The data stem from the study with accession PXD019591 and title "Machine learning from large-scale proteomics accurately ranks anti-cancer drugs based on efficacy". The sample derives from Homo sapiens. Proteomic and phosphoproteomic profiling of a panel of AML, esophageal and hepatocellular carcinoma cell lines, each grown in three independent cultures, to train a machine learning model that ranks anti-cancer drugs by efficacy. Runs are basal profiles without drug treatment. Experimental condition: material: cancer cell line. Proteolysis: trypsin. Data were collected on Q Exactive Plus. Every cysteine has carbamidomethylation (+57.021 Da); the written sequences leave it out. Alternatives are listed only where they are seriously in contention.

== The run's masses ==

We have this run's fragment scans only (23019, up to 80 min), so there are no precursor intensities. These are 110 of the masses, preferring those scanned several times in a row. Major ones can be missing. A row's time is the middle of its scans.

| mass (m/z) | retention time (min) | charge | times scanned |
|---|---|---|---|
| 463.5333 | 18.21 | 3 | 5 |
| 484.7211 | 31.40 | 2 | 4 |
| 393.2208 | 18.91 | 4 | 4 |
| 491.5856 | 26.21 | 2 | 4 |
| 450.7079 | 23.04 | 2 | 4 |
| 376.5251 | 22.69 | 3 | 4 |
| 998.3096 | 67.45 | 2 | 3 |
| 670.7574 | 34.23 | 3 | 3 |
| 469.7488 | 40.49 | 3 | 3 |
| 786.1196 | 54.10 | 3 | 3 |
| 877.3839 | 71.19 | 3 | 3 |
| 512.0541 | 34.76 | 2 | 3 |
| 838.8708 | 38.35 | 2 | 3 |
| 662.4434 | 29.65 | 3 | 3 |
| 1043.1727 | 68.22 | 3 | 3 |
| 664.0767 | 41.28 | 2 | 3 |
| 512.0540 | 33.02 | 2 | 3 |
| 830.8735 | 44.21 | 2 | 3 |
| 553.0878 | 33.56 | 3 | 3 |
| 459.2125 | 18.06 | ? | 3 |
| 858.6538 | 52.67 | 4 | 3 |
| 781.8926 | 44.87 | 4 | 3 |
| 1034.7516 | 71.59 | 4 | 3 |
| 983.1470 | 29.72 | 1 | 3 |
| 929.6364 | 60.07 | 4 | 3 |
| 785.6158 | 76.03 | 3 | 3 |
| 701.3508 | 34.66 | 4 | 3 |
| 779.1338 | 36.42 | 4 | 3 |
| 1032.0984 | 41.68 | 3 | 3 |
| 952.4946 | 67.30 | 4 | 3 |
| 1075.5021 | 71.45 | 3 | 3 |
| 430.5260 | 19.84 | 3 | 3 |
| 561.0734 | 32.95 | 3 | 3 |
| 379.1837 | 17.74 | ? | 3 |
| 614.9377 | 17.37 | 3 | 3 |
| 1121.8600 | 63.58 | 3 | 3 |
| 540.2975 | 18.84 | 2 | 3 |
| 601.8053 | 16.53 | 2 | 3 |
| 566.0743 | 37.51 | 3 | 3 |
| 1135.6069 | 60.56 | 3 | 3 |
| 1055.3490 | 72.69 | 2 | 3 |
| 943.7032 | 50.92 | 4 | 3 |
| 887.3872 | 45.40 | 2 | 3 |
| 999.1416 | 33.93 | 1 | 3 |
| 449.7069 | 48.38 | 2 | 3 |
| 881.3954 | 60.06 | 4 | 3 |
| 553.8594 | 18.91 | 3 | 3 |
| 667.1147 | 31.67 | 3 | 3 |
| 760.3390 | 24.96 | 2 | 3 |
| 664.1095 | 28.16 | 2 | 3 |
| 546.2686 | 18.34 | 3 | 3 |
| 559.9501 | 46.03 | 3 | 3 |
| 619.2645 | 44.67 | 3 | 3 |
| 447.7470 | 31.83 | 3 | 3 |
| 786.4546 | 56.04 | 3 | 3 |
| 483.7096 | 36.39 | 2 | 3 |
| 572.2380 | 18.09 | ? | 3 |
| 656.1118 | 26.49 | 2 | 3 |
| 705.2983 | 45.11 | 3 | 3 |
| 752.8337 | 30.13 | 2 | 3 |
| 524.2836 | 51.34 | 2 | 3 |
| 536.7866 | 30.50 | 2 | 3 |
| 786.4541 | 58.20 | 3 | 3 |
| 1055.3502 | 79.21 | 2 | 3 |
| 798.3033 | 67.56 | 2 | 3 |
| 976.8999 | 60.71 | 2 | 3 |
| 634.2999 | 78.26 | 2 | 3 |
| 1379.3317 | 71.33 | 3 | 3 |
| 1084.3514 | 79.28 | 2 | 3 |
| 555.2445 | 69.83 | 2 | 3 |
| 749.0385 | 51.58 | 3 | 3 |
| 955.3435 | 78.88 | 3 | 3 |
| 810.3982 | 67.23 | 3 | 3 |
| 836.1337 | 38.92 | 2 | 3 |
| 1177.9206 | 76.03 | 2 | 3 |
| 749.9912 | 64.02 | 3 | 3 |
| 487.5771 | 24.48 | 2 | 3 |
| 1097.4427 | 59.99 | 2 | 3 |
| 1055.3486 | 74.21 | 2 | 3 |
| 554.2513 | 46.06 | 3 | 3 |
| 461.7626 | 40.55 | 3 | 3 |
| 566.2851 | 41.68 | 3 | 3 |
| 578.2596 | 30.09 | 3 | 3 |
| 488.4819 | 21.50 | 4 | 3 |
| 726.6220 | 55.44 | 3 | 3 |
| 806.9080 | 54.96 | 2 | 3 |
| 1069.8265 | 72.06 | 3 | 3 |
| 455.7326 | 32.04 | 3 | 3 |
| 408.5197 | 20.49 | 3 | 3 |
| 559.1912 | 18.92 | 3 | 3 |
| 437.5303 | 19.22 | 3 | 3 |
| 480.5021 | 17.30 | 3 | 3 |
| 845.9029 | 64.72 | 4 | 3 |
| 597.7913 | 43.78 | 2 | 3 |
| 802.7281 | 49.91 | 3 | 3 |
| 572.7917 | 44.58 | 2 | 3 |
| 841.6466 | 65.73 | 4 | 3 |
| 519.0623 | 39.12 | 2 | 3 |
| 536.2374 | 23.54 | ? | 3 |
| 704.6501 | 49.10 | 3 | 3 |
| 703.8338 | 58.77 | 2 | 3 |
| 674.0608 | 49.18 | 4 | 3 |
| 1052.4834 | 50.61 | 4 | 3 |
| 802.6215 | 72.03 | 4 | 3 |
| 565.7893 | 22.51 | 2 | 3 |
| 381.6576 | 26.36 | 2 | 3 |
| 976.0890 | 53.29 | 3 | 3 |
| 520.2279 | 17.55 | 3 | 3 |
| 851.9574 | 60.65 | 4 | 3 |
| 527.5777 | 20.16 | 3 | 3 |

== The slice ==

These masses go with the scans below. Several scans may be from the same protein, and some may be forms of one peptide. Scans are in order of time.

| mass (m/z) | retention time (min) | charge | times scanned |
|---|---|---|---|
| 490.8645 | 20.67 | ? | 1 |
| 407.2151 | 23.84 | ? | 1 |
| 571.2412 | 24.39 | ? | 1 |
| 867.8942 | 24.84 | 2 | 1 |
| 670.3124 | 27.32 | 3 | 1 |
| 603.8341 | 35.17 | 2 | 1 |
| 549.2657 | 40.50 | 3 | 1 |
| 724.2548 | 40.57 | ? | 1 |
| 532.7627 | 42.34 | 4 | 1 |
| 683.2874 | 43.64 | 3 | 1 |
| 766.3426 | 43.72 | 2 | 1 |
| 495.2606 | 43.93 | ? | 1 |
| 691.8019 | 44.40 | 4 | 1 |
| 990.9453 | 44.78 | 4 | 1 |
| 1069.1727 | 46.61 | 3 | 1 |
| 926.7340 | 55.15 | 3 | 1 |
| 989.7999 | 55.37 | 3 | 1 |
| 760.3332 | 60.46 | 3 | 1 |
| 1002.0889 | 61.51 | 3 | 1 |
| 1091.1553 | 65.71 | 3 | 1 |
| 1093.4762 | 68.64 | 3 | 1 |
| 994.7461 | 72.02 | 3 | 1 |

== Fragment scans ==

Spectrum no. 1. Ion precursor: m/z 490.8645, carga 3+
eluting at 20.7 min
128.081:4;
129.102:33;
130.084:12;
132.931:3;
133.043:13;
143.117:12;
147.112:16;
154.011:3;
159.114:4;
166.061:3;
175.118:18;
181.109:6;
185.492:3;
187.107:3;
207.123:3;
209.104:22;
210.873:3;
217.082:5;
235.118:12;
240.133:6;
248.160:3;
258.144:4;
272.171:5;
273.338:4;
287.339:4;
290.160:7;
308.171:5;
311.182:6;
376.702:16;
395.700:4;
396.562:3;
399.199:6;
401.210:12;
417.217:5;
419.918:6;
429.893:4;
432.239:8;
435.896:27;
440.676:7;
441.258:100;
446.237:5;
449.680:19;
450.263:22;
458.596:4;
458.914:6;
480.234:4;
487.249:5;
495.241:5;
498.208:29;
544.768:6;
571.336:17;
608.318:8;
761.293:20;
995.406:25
Fragment assignments: 133.04 (C(cam) immonium); 159.11 (a2); 175.12 (y1); 187.11 (b2); 417.22 (y3); 440.68 (y6-H2O²⁺); 449.68 (y6²⁺); 498.21 (y7²⁺); 761.29 (y5); 995.41 (y7)
Candidates: {"VSECPHTY[Phospho]QNR": 0.95}
Protein: Receptor-type tyrosine-protein kinase FLT3 (FLT3, P36888)

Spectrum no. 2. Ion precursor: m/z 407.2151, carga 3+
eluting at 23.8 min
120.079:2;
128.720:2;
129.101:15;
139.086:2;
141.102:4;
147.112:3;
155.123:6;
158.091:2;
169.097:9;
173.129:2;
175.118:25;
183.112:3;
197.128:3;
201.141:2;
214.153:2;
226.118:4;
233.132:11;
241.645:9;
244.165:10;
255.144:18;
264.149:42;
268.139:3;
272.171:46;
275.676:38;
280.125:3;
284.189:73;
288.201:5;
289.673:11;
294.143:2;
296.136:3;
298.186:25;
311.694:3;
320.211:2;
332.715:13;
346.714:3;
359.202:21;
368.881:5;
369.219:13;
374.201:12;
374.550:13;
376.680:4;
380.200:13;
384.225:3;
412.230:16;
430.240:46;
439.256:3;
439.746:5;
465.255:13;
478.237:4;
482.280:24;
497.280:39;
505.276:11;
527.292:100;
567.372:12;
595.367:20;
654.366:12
Fragment assignments: 141.10 (internal PA-CO); 158.09 (y1-NH3); 169.10 (internal PA); 175.12 (y1); 241.65 (b4-H3PO4²⁺); 255.14 (y2-NH3); 264.15 (y5²⁺); 272.17 (y2); 298.19 (b5-H3PO4²⁺); 346.71 (b6-H3PO4²⁺); 359.20 (y3); 412.23 (y4-H2O); 430.24 (y4); 482.28 (b4-H3PO4); 497.28 (y9-H3PO4²⁺); 527.29 (y5); 595.37 (b5-H3PO4)
Candidates: {"KRQS[Phospho]LPASPR": 0.99}
Protein: MAP7 domain-containing protein 1 (MAP7D1, Q3KQU3)

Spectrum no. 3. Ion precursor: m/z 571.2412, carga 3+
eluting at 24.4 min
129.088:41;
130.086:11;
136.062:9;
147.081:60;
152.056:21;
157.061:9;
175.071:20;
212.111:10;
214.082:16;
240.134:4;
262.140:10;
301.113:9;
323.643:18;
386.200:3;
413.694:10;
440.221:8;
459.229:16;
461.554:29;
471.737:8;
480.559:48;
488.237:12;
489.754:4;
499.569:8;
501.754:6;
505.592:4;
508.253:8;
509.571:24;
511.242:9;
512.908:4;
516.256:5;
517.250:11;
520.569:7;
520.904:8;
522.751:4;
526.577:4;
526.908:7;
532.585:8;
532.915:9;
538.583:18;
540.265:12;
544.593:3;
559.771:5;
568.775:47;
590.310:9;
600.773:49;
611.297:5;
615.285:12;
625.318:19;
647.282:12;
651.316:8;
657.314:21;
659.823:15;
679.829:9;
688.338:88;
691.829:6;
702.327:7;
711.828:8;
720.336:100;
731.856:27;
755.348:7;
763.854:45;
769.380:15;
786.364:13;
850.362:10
Fragment assignments: 130.09 (y1-NH3); 157.06 (b2-H2O); 175.07 (b2); 214.08 (b3-H2O); 262.14 (y2); 301.11 (b4-H3PO4); 538.58 (parent-H3PO4³⁺); 568.78 (y10-CH4SO²⁺); 600.77 (y10²⁺); 625.32 (y11-CH4SO²⁺); 657.31 (y11²⁺); 691.83 (y12-H3PO4²⁺); 720.34 (y13-H3PO4²⁺); 763.85 (y14-H3PO4²⁺); 786.36 (y7-CH4SO); 850.36 (y7)
Candidates: {"SSGS[Phospho]LGHRPSQEM[Oxidation]DK": 0.99}
Protein: Centrosomal protein of 170 kDa (CEP170, Q5SW79)

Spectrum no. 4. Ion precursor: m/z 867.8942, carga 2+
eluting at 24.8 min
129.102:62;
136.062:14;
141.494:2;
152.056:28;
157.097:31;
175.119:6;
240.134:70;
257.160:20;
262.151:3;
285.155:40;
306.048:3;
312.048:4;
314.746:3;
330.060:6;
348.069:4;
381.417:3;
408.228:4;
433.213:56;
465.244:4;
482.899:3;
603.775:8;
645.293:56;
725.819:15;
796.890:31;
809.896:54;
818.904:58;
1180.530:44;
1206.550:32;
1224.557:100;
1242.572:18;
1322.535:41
Fragment assignments: 129.10 (a2); 157.10 (b2); 175.12 (y1); 257.16 (a3); 262.15 (y2); 285.16 (b3); 433.21 (y4); 645.29 (y6); 725.82 (y14²⁺); 818.90 (parent-H3PO4²⁺); 1224.56 (y13-H3PO4); 1322.54 (y13)
Candidates: {"GVQKPAGPSTS[Phospho]PDGNSR": 0.75, "GVQKPAGPS[Phospho]TSPDGNSR": 0.10, "other": 0.15}
Protein: Inactive tyrosine-protein kinase PRAG1 (PRAG1, Q86YV5)

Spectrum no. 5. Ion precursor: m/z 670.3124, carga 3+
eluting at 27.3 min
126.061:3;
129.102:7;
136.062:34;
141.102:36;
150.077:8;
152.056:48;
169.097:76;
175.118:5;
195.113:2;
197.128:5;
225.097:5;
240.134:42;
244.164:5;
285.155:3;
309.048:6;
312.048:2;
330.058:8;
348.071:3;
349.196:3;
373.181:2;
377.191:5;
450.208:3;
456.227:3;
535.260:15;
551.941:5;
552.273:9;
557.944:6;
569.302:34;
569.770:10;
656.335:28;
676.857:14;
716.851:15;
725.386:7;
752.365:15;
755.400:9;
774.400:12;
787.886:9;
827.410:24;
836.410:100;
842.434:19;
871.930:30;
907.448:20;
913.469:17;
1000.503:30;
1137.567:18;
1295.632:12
Fragment assignments: 141.10 (a2); 169.10 (b2); 175.12 (y1); 197.13 (internal PV); 225.10 (internal HS); 240.13 (b3); 285.16 (y5-H3PO4²⁺); 373.18 (y3-H3PO4); 377.19 (internal PAAH); 456.23 (b10²⁺); 535.26 (b12²⁺); 569.30 (y5-H3PO4); 569.77 (b13-H2O²⁺); 656.34 (y6-H3PO4); 716.85 (y14-H3PO4²⁺); 752.37 (y15-H3PO4²⁺); 755.40 (y7-H3PO4); 787.89 (y16-H3PO4²⁺); 836.41 (y17-H3PO4²⁺); 842.43 (y8-H3PO4); 871.93 (y18-H3PO4²⁺); 907.45 (y19-H3PO4²⁺); 913.47 (y9-H3PO4); 1000.50 (y10-H3PO4); 1137.57 (y11-H3PO4); 1295.63 (y13-H3PO4)
Candidates: {"PAAPAAHSAHSASVSPVES[Phospho]R": 0.95}
Protein: Splicing factor, suppressor of white-apricot homolog (SFSWAP, Q12872)

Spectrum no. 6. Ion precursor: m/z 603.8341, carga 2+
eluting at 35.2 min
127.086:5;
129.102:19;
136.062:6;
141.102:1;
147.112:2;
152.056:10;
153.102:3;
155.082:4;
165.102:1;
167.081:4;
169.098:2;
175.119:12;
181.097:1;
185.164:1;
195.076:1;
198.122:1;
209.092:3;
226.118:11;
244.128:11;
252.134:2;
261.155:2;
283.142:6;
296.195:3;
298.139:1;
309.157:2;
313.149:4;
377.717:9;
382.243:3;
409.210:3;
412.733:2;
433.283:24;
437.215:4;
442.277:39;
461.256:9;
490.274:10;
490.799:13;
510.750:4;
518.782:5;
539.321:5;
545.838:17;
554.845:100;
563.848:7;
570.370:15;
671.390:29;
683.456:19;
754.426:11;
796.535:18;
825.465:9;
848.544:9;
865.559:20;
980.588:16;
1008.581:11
Fragment assignments: 127.09 (internal PG-CO); 155.08 (internal PG); 175.12 (y1); 226.12 (b2-H2O); 244.13 (b2); 313.15 (b3-H3PO4); 433.28 (y8-H3PO4²⁺); 442.28 (y4); 490.80 (y9-H3PO4²⁺); 539.32 (b5-H3PO4); 554.85 (parent-H3PO4²⁺); 570.37 (y5); 683.46 (y6); 796.54 (y7); 865.56 (y8-H3PO4); 980.59 (y9-H3PO4)
Candidates: {"KDS[Phospho]LLKPGLR": 0.99}
Protein: Leucine-rich repeat and calponin homology domain-containing protein 4 (LRCH4, O75427)

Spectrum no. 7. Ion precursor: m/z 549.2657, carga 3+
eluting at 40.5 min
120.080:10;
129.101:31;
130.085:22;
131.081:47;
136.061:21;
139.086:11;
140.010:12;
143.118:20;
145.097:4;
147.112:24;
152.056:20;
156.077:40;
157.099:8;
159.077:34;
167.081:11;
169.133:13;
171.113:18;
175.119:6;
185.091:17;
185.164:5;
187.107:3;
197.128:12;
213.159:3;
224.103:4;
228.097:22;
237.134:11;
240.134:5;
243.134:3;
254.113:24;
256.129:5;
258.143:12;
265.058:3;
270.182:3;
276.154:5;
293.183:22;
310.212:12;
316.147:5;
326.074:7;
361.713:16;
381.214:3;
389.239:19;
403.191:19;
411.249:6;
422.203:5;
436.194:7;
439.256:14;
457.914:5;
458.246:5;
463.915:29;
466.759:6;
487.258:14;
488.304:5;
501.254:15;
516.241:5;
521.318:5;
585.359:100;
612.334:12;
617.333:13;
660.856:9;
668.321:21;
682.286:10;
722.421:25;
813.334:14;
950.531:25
Fragment assignments: 129.10 (y1-H2O); 130.09 (y1-NH3); 131.08 (a2); 147.11 (y1); 159.08 (b2); 167.08 (internal PS-H2O); 169.13 (internal PV-CO); 185.09 (internal PS); 185.16 (internal VL-CO); 187.11 (internal SV); 197.13 (internal PV); 213.16 (internal VL); 228.10 (b3-H3PO4); 237.13 (internal VH); 243.13 (internal LE); 258.14 (y2-H2O); 265.06 (internal S[Phospho]P); 276.15 (y2); 293.18 (y5²⁺); 310.21 (internal PVL); 316.15 (internal SVE); 326.07 (b3); 361.71 (y6²⁺); 389.24 (y3); 411.25 (y7²⁺); 439.26 (internal PVLE); 466.76 (y8-H2O²⁺); 488.30 (y4); 585.36 (y5); 612.33 (y11²⁺); 660.86 (y12²⁺); 722.42 (y6); 950.53 (y8)
Candidates: {"SAS[Phospho]PSSVEVHPVLEK": 0.95}
Protein: YTH domain-containing family protein 3 (YTHDF3, Q7Z739)

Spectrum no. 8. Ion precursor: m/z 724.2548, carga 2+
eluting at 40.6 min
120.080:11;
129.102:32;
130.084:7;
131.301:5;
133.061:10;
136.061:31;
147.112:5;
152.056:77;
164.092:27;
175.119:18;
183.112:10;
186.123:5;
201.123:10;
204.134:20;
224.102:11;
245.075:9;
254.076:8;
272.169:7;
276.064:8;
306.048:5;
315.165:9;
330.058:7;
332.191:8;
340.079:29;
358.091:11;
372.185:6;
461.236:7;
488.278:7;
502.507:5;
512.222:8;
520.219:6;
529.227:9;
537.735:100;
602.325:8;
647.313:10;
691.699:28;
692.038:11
Fragment assignments: 129.10 (y1-H2O); 147.11 (y1); 186.12 (y2-H2O); 204.13 (y2); 276.06 (b2); 315.17 (y3-NH3); 332.19 (y3); 461.24 (y4); 537.74 (y9-H3PO4²⁺); 647.31 (y5)
Candidates: {"DCS[Phospho]PTCWEQGK": 0.90, "DCSPT[Phospho]CWEQGK": 0.05}
Protein: Inactive tyrosine-protein kinase PRAG1 (PRAG1, Q86YV5)

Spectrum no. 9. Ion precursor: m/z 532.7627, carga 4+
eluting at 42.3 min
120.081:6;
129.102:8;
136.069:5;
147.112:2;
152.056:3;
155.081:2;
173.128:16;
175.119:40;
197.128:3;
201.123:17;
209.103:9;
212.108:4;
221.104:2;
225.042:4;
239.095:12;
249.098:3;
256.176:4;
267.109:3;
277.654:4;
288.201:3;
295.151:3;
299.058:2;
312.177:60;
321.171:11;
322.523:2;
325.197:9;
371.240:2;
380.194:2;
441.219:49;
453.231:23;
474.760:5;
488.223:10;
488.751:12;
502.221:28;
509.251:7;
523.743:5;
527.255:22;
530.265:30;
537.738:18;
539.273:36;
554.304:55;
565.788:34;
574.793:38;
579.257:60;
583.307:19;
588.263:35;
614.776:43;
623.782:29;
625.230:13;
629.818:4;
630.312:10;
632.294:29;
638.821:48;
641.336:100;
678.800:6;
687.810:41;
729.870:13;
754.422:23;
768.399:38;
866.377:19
Fragment assignments: 120.08 (b2-NH3²⁺); 173.13 (internal LS-CO); 175.12 (y1); 201.12 (internal LS); 209.10 (internal HA); 212.11 (y3-H2O²⁺); 249.10 (internal EH-H2O); 256.18 (b2); 267.11 (internal EH); 277.65 (y4²⁺); 295.15 (y2-NH3); 312.18 (y2); 321.17 (y5²⁺); 325.20 (b3-H3PO4); 380.19 (internal LEH); 441.22 (y3); 453.23 (b8-H3PO4²⁺); 488.75 (b9-H3PO4²⁺); 502.22 (b8²⁺); 527.26 (b5-H3PO4); 537.74 (b9²⁺); 539.27 (b10-H3PO4²⁺); 554.30 (y4); 574.79 (b11-H3PO4²⁺); 579.26 (b10-H2O²⁺); 588.26 (b10²⁺); 614.78 (b11-H2O²⁺); 623.78 (b11²⁺); 625.23 (b5); 638.82 (b12-H3PO4²⁺); 641.34 (y5); 678.80 (b12-H2O²⁺); 687.81 (b12²⁺); 754.42 (y6); 768.40 (b7-H3PO4); 866.38 (b7)
Candidates: {"RVS[Phospho]SDLQHATAQLSLEHR": 0.70, "RVSS[Phospho]DLQHATAQLSLEHR": 0.30}
Protein: ETS domain-containing transcription factor ERF (ERF, P50548)

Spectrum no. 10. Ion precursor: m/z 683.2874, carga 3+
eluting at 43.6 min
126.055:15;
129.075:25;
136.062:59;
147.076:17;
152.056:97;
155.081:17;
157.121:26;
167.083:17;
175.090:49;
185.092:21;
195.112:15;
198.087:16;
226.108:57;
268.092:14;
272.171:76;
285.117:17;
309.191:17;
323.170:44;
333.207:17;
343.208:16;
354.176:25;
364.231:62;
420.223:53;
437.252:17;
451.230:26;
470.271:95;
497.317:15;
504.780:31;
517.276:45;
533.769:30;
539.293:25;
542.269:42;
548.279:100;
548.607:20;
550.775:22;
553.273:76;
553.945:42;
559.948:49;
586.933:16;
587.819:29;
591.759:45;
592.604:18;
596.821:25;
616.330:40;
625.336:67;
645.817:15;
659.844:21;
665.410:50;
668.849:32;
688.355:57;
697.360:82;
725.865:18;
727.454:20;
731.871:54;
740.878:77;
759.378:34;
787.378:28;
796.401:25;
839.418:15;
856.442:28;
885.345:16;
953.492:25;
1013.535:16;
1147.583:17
Fragment assignments: 272.17 (y2); 364.23 (y6²⁺); 470.27 (y8²⁺); 504.78 (y9-H3PO4²⁺); 596.82 (y11-H3PO4²⁺); 625.34 (y12-H3PO4²⁺); 645.82 (y11²⁺); 668.85 (y13-H3PO4²⁺); 697.36 (y14-H3PO4²⁺); 727.45 (y6); 740.88 (y15-H3PO4²⁺)
Candidates: {"S[Phospho]SSQSGSGPSS[Phospho]PDSVLRPR": 0.45, "SS[Phospho]SQSGSGPSS[Phospho]PDSVLRPR": 0.25, "SSS[Phospho]QSGSGPSS[Phospho]PDSVLRPR": 0.20}
Protein: Leucine-rich repeat and calponin homology domain-containing protein 4 (LRCH4, O75427)

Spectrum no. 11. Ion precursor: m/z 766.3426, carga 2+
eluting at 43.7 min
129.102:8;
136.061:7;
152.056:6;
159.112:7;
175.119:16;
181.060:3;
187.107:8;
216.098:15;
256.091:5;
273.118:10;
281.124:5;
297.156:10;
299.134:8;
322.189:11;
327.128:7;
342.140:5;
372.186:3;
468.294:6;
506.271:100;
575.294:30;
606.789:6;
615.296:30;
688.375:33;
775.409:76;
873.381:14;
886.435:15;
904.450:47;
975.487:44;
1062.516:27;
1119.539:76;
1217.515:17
Fragment assignments: 159.11 (a2); 175.12 (y1); 187.11 (b2); 216.10 (internal SQ); 273.12 (internal SQG); 297.16 (b3-H2O); 322.19 (y2); 372.19 (b4); 506.27 (y4); 575.29 (y5-H3PO4); 688.38 (y6-H3PO4); 775.41 (y7-H3PO4); 873.38 (y7); 904.45 (y8-H3PO4); 975.49 (y9-H3PO4); 1062.52 (y10-H3PO4); 1119.54 (y11-H3PO4); 1217.52 (y11)
Candidates: {"VSQGSAESLS[Phospho]PSFR": 0.99}
Protein: Inactive tyrosine-protein kinase PRAG1 (PRAG1, Q86YV5)

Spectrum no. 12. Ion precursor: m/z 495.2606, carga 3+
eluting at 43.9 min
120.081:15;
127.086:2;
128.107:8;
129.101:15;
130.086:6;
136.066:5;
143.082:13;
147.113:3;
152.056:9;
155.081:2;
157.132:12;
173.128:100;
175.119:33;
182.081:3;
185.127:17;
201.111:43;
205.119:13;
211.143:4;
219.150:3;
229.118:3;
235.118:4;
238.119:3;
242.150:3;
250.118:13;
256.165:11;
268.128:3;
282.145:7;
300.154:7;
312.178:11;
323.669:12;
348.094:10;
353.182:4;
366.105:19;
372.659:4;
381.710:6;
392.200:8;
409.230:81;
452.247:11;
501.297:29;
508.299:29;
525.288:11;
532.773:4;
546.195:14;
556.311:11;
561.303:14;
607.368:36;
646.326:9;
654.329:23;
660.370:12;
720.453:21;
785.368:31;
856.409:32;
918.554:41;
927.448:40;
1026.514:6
Fragment assignments: 173.13 (a2); 175.12 (y1); 205.12 (y3²⁺); 235.12 (internal PH); 312.18 (y2); 348.09 (internal PST[Phospho]-H2O); 366.11 (internal PST[Phospho]); 392.20 (y3-NH3); 409.23 (y3); 501.30 (y9-H3PO4²⁺); 508.30 (y4); 607.37 (y5); 646.33 (b12-H2O²⁺); 720.45 (y6); 918.55 (y8)
Candidates: {"TVPST[Phospho]PTLVVPHR": 0.85, "T[Phospho]VPSTPTLVVPHR": 0.10}
Protein: Nucleoprotein TPR (TPR, P12270)

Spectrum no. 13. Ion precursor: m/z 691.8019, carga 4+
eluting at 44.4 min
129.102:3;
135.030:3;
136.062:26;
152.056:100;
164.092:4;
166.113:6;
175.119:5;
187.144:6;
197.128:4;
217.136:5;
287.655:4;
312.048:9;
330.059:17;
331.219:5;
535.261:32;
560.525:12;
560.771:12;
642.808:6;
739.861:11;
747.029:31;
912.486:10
Fragment assignments: 166.11 (y2²⁺); 175.12 (y1); 197.13 (b2-H3PO4); 287.66 (y4²⁺); 331.22 (y2); 535.26 (y8²⁺)
Candidates: {"LT[Phospho]DPHRAPSDTGSLS[Phospho]PPWDQDRR": 0.15, "LTDPHRAPS[Phospho]DTGSLS[Phospho]PPWDQDRR": 0.15, "LTDPHRAPSDTGS[Phospho]LS[Phospho]PPWDQDRR": 0.10, "LTDPHRAPSDT[Phospho]GSLS[Phospho]PPWDQDRR": 0.05, "other": 0.55}
Protein: Melanoma inhibitory activity protein 2 (MIA2, Q96PC5), if the peptide is right

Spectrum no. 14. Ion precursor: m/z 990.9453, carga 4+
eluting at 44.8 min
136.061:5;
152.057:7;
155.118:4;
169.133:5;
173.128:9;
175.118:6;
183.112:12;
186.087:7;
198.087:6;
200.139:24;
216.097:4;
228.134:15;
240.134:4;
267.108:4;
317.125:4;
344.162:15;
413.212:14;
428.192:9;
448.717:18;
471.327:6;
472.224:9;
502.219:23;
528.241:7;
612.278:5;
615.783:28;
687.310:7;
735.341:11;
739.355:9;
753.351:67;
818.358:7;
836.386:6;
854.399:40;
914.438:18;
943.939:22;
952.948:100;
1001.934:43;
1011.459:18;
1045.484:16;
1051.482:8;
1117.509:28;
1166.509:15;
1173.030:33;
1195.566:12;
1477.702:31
Fragment assignments: 186.09 (internal QG); 198.09 (internal SQ-H2O); 200.14 (a2); 216.10 (internal SQ); 228.13 (b2); 267.11 (internal HE); 317.13 (internal GMQ); 344.16 (internal PVM[Oxidation]); 413.21 (y3); 472.22 (internal PVM[Oxidation]Q); 528.24 (y4); 735.34 (y6-H2O); 739.36 (y13²⁺); 753.35 (y6); 836.39 (y7-H2O); 854.40 (y7); 914.44 (b9); 952.95 (y18-H3PO4²⁺); 1001.93 (y18²⁺); 1045.48 (b10); 1117.51 (y22-H3PO4²⁺); 1166.51 (y22²⁺); 1195.57 (y10); 1477.70 (y13)
Candidates: {"QVPVM[Oxidation]QGTGMQGASIQGGSQPGGFS[Phospho]PGQNQVTPQDHEK": 0.75, "QVPVMQGTGM[Oxidation]QGASIQGGSQPGGFS[Phospho]PGQNQVTPQDHEK": 0.15}
Protein: Cleavage stimulation factor subunit 2 (CSTF2, P33240)

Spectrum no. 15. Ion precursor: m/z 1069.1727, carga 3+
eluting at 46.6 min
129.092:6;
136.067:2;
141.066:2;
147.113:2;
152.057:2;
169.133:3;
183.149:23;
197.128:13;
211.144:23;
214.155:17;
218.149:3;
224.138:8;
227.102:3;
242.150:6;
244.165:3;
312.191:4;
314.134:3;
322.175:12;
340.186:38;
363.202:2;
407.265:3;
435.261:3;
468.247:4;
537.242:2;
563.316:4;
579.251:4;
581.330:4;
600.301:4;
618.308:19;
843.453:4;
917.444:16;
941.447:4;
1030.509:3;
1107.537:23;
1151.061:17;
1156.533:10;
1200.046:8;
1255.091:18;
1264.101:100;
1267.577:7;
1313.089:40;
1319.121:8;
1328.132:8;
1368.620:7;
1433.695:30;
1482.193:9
Fragment assignments: 147.11 (y1); 183.15 (internal LP-CO); 211.14 (internal LP); 214.16 (a2); 218.15 (y2); 224.14 (b2-H2O); 227.10 (internal EP); 242.15 (b2); 314.13 (internal PES); 322.18 (b3-NH3); 340.19 (internal PLE); 363.20 (internal PAPP); 435.26 (b4-NH3); 537.24 (y10-H3PO4²⁺); 563.32 (b5-H2O); 581.33 (b5); 600.30 (y6-H2O); 618.31 (y6); 1107.54 (y22-H3PO4²⁺); 1151.06 (y23-H3PO4²⁺); 1156.53 (y22²⁺); 1200.05 (y23²⁺); 1264.10 (y25-H3PO4²⁺); 1267.58 (y12-H3PO4); 1313.09 (y25²⁺); 1368.62 (y26-H2O²⁺); 1433.70 (y28-H3PO4²⁺)
Candidates: {"QLPLEPESPSGQVGPRPAPPQEES[Phospho]PSSEAK": 0.85, "other": 0.15}
Protein: MAP7 domain-containing protein 1 (MAP7D1, Q3KQU3)

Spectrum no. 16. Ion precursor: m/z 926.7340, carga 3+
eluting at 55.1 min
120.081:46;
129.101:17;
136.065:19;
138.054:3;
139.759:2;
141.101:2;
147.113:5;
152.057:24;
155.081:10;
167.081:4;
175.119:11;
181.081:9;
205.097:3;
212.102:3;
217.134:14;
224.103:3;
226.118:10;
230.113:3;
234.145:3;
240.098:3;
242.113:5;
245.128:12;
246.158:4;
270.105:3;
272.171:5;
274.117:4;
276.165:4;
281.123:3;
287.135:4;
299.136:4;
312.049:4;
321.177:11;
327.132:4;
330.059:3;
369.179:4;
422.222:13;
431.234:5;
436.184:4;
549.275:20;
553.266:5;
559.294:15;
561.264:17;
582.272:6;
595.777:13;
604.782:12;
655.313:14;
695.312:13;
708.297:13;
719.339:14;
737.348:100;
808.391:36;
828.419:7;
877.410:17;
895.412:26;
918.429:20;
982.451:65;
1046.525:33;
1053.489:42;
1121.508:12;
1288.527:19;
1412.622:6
Fragment assignments: 120.08 (F immonium); 129.10 (y1-H2O); 147.11 (y1); 205.10 (internal FG); 217.13 (a2); 226.12 (internal PQ); 234.15 (y2); 245.13 (b2); 287.14 (internal SQA); 321.18 (y3); 369.18 (y7²⁺); 422.22 (y4); 549.28 (b5-H2O); 553.27 (y5); 582.27 (y12-H2O²⁺); 719.34 (y7-H2O); 737.35 (y7); 808.39 (y8); 877.41 (y9-H2O); 895.41 (y9); 982.45 (y10); 1053.49 (y11); 1288.53 (b11-H2O)
Candidates: {"FPPPQELS[Phospho]QDSFGSQASSAPSMTSSK": 0.75, "FPPPQELSQDS[Phospho]FGSQASSAPSMTSSK": 0.20}
Protein: AT-rich interactive domain-containing protein 1A (ARID1A, O14497)

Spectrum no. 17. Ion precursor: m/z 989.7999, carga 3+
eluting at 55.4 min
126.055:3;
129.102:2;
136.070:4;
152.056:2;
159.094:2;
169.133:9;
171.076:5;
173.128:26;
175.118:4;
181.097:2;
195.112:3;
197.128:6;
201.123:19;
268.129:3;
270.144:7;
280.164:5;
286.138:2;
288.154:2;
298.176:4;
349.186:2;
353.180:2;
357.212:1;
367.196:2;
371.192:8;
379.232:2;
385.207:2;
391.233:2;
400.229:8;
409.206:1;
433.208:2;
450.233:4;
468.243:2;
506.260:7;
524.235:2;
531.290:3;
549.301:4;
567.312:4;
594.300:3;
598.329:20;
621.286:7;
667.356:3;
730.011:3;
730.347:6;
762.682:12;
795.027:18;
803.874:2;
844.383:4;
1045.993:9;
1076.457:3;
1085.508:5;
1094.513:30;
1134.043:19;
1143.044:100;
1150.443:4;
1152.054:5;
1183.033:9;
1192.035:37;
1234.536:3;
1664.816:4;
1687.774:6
Fragment assignments: 159.09 (W immonium); 169.13 (internal PV-CO); 173.13 (a2); 175.12 (y1); 195.11 (internal PP); 197.13 (internal PV); 201.12 (b2); 268.13 (internal STP-H2O); 270.14 (b3-H2O); 280.16 (internal TPV-H2O); 286.14 (internal STP); 288.15 (b3); 298.18 (internal TPV); 371.19 (b4-H2O); 385.21 (internal VSTP); 391.23 (internal PVPP); 400.23 (y3); 409.21 (internal PPVD); 468.24 (b5-H2O); 506.26 (internal PPPVD); 524.24 (internal PPVDD); 567.31 (b6-H2O); 598.33 (y5); 621.29 (internal PPPVDD); 667.36 (y6-H3PO4); 1045.99 (y19-H3PO4²⁺); 1076.46 (y9); 1094.51 (y20-H3PO4²⁺); 1143.04 (y21-H3PO4²⁺); 1183.03 (y21-H2O²⁺); 1192.04 (y21²⁺); 1664.82 (y15-H3PO4)
Candidates: {"TVSTPVPPPVDDTWLQSASSHS[Phospho]PTPQR": 0.70, "TVSTPVPPPVDDTWLQSASS[Phospho]HSPTPQR": 0.10, "TVSTPVPPPVDDTWLQSAS[Phospho]SHSPTPQR": 0.05}
Protein: Dynamin-2 (DNM2, P50570)

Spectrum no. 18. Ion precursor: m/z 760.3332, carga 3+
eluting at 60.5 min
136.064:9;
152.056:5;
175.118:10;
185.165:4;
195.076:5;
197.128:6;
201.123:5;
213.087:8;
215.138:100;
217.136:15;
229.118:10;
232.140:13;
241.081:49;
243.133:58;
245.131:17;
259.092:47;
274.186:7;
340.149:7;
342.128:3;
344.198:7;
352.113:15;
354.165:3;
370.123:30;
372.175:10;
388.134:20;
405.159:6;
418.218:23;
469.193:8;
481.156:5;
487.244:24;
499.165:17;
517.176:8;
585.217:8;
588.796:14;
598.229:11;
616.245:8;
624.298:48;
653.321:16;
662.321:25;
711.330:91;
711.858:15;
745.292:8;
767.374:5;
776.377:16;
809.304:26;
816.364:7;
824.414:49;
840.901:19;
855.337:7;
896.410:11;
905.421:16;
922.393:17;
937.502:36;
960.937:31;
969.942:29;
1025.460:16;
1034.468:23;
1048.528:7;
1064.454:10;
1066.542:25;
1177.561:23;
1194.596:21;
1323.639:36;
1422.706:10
Fragment assignments: 175.12 (y1); 201.12 (internal LS); 215.14 (a2); 229.12 (internal EV); 232.14 (y2); 241.08 (internal EE-H2O); 243.13 (b2); 259.09 (internal EE); 354.17 (b3-H2O); 370.12 (internal EEE-H2O); 372.18 (b3); 388.13 (internal EEE); 405.16 (y6²⁺); 418.22 (y3); 487.24 (y4-H3PO4); 517.18 (internal EEEE); 585.22 (y4); 624.30 (y5-H3PO4); 662.32 (y11-H3PO4²⁺); 711.33 (y6-H3PO4); 711.86 (y12-H3PO4²⁺); 776.38 (y13-H3PO4²⁺); 809.30 (y6); 816.36 (y13-H2O²⁺); 824.41 (y7-H3PO4); 840.90 (y14-H3PO4²⁺); 905.42 (y15-H3PO4²⁺); 922.39 (y7); 937.50 (y8-H3PO4); 969.94 (y16-H3PO4²⁺); 1034.47 (y17-H3PO4²⁺); 1066.54 (y9-H3PO4); 1194.60 (y10-H3PO4); 1323.64 (y11-H3PO4); 1422.71 (y12-H3PO4)
Candidates: {"IEEEEEVEQELLSHS[Phospho]WGR": 0.99}
Protein: Inactive tyrosine-protein kinase PRAG1 (PRAG1, Q86YV5)

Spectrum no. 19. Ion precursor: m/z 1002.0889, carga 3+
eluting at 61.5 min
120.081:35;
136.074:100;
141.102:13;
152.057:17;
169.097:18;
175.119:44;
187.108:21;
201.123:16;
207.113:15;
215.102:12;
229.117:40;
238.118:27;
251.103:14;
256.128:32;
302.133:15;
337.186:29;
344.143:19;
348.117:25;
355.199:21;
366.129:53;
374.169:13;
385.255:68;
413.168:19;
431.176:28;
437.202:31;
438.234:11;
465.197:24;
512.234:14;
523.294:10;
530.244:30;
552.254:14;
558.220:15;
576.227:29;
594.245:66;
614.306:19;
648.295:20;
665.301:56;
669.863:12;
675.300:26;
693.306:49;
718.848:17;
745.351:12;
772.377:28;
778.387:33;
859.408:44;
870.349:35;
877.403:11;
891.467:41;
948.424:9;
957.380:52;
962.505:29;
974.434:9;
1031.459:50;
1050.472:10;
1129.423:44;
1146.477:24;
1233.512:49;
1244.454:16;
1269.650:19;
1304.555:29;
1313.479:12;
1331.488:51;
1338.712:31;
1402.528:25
Fragment assignments: 120.08 (F immonium); 136.07 (Y immonium); 141.10 (internal PA-CO); 169.10 (internal PA); 175.12 (y1); 187.11 (internal SV); 201.12 (internal VT); 215.10 (internal DV); 229.12 (internal VE); 238.12 (internal PAS-H2O); 251.10 (b2); 256.13 (internal PAS); 302.13 (internal SDV); 344.14 (internal DVE); 348.12 (b3-H2O); 355.20 (internal VPAS); 366.13 (b3); 385.26 (y3); 431.18 (internal SDVE); 437.20 (a4); 465.20 (b4); 552.25 (y4); 576.23 (b5-H2O); 594.25 (b5); 614.31 (y5-H3PO4); 675.30 (b6-H2O); 693.31 (b6); 772.38 (y7-H3PO4); 859.41 (y8-H3PO4); 870.35 (y7); 948.42 (b9); 957.38 (y8); 974.43 (y9-H3PO4); 1031.46 (y10-H3PO4); 1129.42 (y10); 1146.48 (y11-H3PO4); 1233.51 (y12-H3PO4); 1244.45 (y11); 1304.56 (y13-H3PO4); 1313.48 (y12-H2O); 1331.49 (y12); 1402.53 (y13)
Candidates: {"YSDVEVPASVTGYSFASDGDSGTCS[Phospho]PLR": 0.99}
Protein: Alpha-adducin (ADD1, P35611)

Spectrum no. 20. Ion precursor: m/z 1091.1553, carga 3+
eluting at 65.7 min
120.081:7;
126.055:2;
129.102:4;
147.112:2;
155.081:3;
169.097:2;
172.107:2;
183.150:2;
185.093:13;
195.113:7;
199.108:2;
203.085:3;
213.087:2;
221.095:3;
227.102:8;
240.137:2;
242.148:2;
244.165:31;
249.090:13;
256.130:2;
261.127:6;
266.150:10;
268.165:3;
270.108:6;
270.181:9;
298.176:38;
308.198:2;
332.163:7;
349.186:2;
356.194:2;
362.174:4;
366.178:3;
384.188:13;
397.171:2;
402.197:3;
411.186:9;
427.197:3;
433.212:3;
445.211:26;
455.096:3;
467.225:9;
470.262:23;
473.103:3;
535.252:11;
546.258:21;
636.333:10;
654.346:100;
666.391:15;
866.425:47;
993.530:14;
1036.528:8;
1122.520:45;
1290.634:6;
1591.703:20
Fragment assignments: 120.08 (F immonium); 129.10 (y1-H2O); 147.11 (y1); 155.08 (internal PG); 169.10 (internal AP); 185.09 (b2); 195.11 (internal PP); 199.11 (internal TP); 213.09 (internal PD); 221.10 (internal M[Oxidation]T-CO); 227.10 (internal PE); 244.17 (y2); 249.09 (internal M[Oxidation]T); 256.13 (internal TPG); 261.13 (internal LM[Oxidation]); 266.15 (internal APP); 268.17 (internal GLP); 270.11 (internal PGD); 270.18 (a3); 298.18 (b3); 332.16 (internal ALM[Oxidation]); 362.17 (internal LM[Oxidation]T); 384.19 (internal PGTGA); 397.17 (internal PDPS); 411.19 (internal PSPE); 427.20 (b4-H2O); 433.21 (internal ALM[Oxidation]T); 445.21 (b4); 470.26 (y4); 535.25 (internal PPAPGD); 546.26 (b5); 636.33 (y6-H2O); 654.35 (y6); 866.43 (y8); 1036.53 (y10); 1290.63 (y13-H3PO4)
Candidates: {"[Acetyl]-AALM[Oxidation]TPGTGAPPAPGDFSGEGS[Phospho]QGLPDPSPEPK": 0.75, "[Acetyl]-AALM[Oxidation]TPGTGAPPAPGDFS[Phospho]GEGSQGLPDPSPEPK": 0.10}
Protein: Thymidine phosphorylase (TYMP, P19971)

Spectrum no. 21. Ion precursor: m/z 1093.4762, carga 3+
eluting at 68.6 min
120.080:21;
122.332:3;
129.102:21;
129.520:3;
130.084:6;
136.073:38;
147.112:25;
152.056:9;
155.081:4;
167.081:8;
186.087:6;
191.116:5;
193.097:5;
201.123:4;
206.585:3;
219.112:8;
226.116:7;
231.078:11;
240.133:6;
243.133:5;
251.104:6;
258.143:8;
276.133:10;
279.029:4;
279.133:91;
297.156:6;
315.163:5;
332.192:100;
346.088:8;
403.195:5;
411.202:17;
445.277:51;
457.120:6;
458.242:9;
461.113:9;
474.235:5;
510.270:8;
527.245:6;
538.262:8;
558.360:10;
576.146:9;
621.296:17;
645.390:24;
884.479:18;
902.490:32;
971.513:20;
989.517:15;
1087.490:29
Fragment assignments: 120.08 (F immonium); 129.10 (y1-H2O); 130.08 (y1-NH3); 136.07 (Y immonium); 147.11 (y1); 186.09 (internal GQ); 191.12 (a2); 201.12 (internal VT); 219.11 (b2); 243.13 (internal EL); 251.10 (internal YS); 258.14 (y2-NH3); 276.13 (b3); 315.16 (y3-NH3); 332.19 (y3); 346.09 (internal DDD); 445.28 (y4); 461.11 (internal DDDD); 510.27 (a5); 538.26 (b5); 558.36 (y5); 621.30 (b6-H2O); 645.39 (y6); 902.49 (y9-H3PO4); 989.52 (y10-H3PO4); 1087.49 (y10)
Candidates: {"FAGYVTSIAATELEDDDDDYSSS[Phospho]TSLLGQK": 0.40, "FAGYVTSIAATELEDDDDDYSS[Phospho]STSLLGQK": 0.35, "FAGYVTSIAATELEDDDDDYSSST[Phospho]SLLGQK": 0.10}
Protein: Splicing factor 3B subunit 1 (SF3B1, O75533)

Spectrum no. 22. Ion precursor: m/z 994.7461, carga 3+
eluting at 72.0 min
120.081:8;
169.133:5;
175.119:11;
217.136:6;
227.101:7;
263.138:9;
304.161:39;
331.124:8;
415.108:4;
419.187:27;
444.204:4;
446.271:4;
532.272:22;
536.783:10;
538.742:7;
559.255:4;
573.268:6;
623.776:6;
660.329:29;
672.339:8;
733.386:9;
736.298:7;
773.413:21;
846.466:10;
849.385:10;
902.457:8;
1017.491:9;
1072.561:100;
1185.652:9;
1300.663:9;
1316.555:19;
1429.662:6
Fragment assignments: 120.08 (F immonium); 175.12 (y1); 217.14 (a2); 304.16 (y2); 419.19 (y3); 532.27 (y4); 573.27 (b5); 660.33 (y5); 672.34 (b6); 773.41 (y6); 902.46 (y7); 1017.49 (y8); 1316.56 (y11-H3PO4)
Candidates: {"LMAEQVM[Oxidation]EDEFDLDS[Phospho]DDELQIDER via the M+1 peak": 0.90}
Protein: Histone lysine demethylase PHF8 (PHF8, Q9UPP1)

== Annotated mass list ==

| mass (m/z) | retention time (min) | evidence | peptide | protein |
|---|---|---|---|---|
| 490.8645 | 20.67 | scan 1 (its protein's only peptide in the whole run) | VSECPHTY[Phospho]QNR | FLT3 (rests on one peptide) |
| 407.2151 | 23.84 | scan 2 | KRQS[Phospho]LPASPR | MAP7D1 |
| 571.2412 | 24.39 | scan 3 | SSGS[Phospho]LGHRPSQEM[Oxidation]DK | CEP170 |
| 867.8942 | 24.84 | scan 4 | GVQKPAGPSTS[Phospho]PDGNSR (site uncertain) | PRAG1 |
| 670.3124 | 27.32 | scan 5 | PAAPAAHSAHSASVSPVES[Phospho]R | SFSWAP |
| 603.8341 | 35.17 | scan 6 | KDS[Phospho]LLKPGLR | LRCH4 |
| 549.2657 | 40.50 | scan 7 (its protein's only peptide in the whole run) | SAS[Phospho]PSSVEVHPVLEK | YTHDF3 (rests on one peptide) |
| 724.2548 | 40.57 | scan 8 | DCS[Phospho]PTCWEQGK (site uncertain) | PRAG1 |
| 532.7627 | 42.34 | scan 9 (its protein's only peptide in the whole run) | RVS[Phospho]SDLQHATAQLSLEHR (site uncertain) | ERF (rests on one peptide) |
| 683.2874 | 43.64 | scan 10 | S[Phospho]SSQSGSGPSS[Phospho]PDSVLRPR (site uncertain) | LRCH4 |
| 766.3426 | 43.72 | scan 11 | VSQGSAESLS[Phospho]PSFR | PRAG1 |
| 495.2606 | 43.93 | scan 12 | TVPST[Phospho]PTLVVPHR (site uncertain) | TPR |
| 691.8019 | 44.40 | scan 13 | LT[Phospho]DPHRAPSDTGSLS[Phospho]PPWDQDRR (only a guess) | MIA2, if the peptide is right |
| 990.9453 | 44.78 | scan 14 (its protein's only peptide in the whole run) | QVPVM[Oxidation]QGTGMQGASIQGGSQPGGFS[Phospho]PGQNQVTPQDHEK (site uncertain) | CSTF2 (rests on one peptide) |
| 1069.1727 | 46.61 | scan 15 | QLPLEPESPSGQVGPRPAPPQEES[Phospho]PSSEAK | MAP7D1 |
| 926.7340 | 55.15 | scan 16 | FPPPQELS[Phospho]QDSFGSQASSAPSMTSSK (site uncertain) | ARID1A |
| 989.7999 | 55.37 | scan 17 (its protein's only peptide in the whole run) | TVSTPVPPPVDDTWLQSASSHS[Phospho]PTPQR (site uncertain) | DNM2 (rests on one peptide) |
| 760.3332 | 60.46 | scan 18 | IEEEEEVEQELLSHS[Phospho]WGR | PRAG1 |
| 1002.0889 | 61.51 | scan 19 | YSDVEVPASVTGYSFASDGDSGTCS[Phospho]PLR | ADD1 |
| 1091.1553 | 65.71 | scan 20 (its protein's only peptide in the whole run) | [Acetyl]-AALM[Oxidation]TPGTGAPPAPGDFSGEGS[Phospho]QGLPDPSPEPK (site uncertain) | TYMP (rests on one peptide) |
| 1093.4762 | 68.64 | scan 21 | FAGYVTSIAATELEDDDDDYSSS[Phospho]TSLLGQK (site uncertain) | SF3B1 |
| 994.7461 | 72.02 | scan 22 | LMAEQVM[Oxidation]EDEFDLDS[Phospho]DDELQIDER via the M+1 peak | PHF8 |

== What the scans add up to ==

- Scans 2 and 15: 2 peptides of MAP7 domain-containing protein 1 (MAP7D1, Q3KQU3). These scans cover residues 63-92 and 439-448 of its 841 residues.
- Scans 4, 8, 11 and 18: 4 peptides of Inactive tyrosine-protein kinase PRAG1 (PRAG1, Q86YV5). These scans cover residues 138-154, 283-293, 639-656 and 736-749 of its 1406 residues.
- Scans 6 and 10: 2 peptides of Leucine-rich repeat and calponin homology domain-containing protein 4 (LRCH4, O75427). These scans cover residues 430-439 and 511-529 of its 683 residues.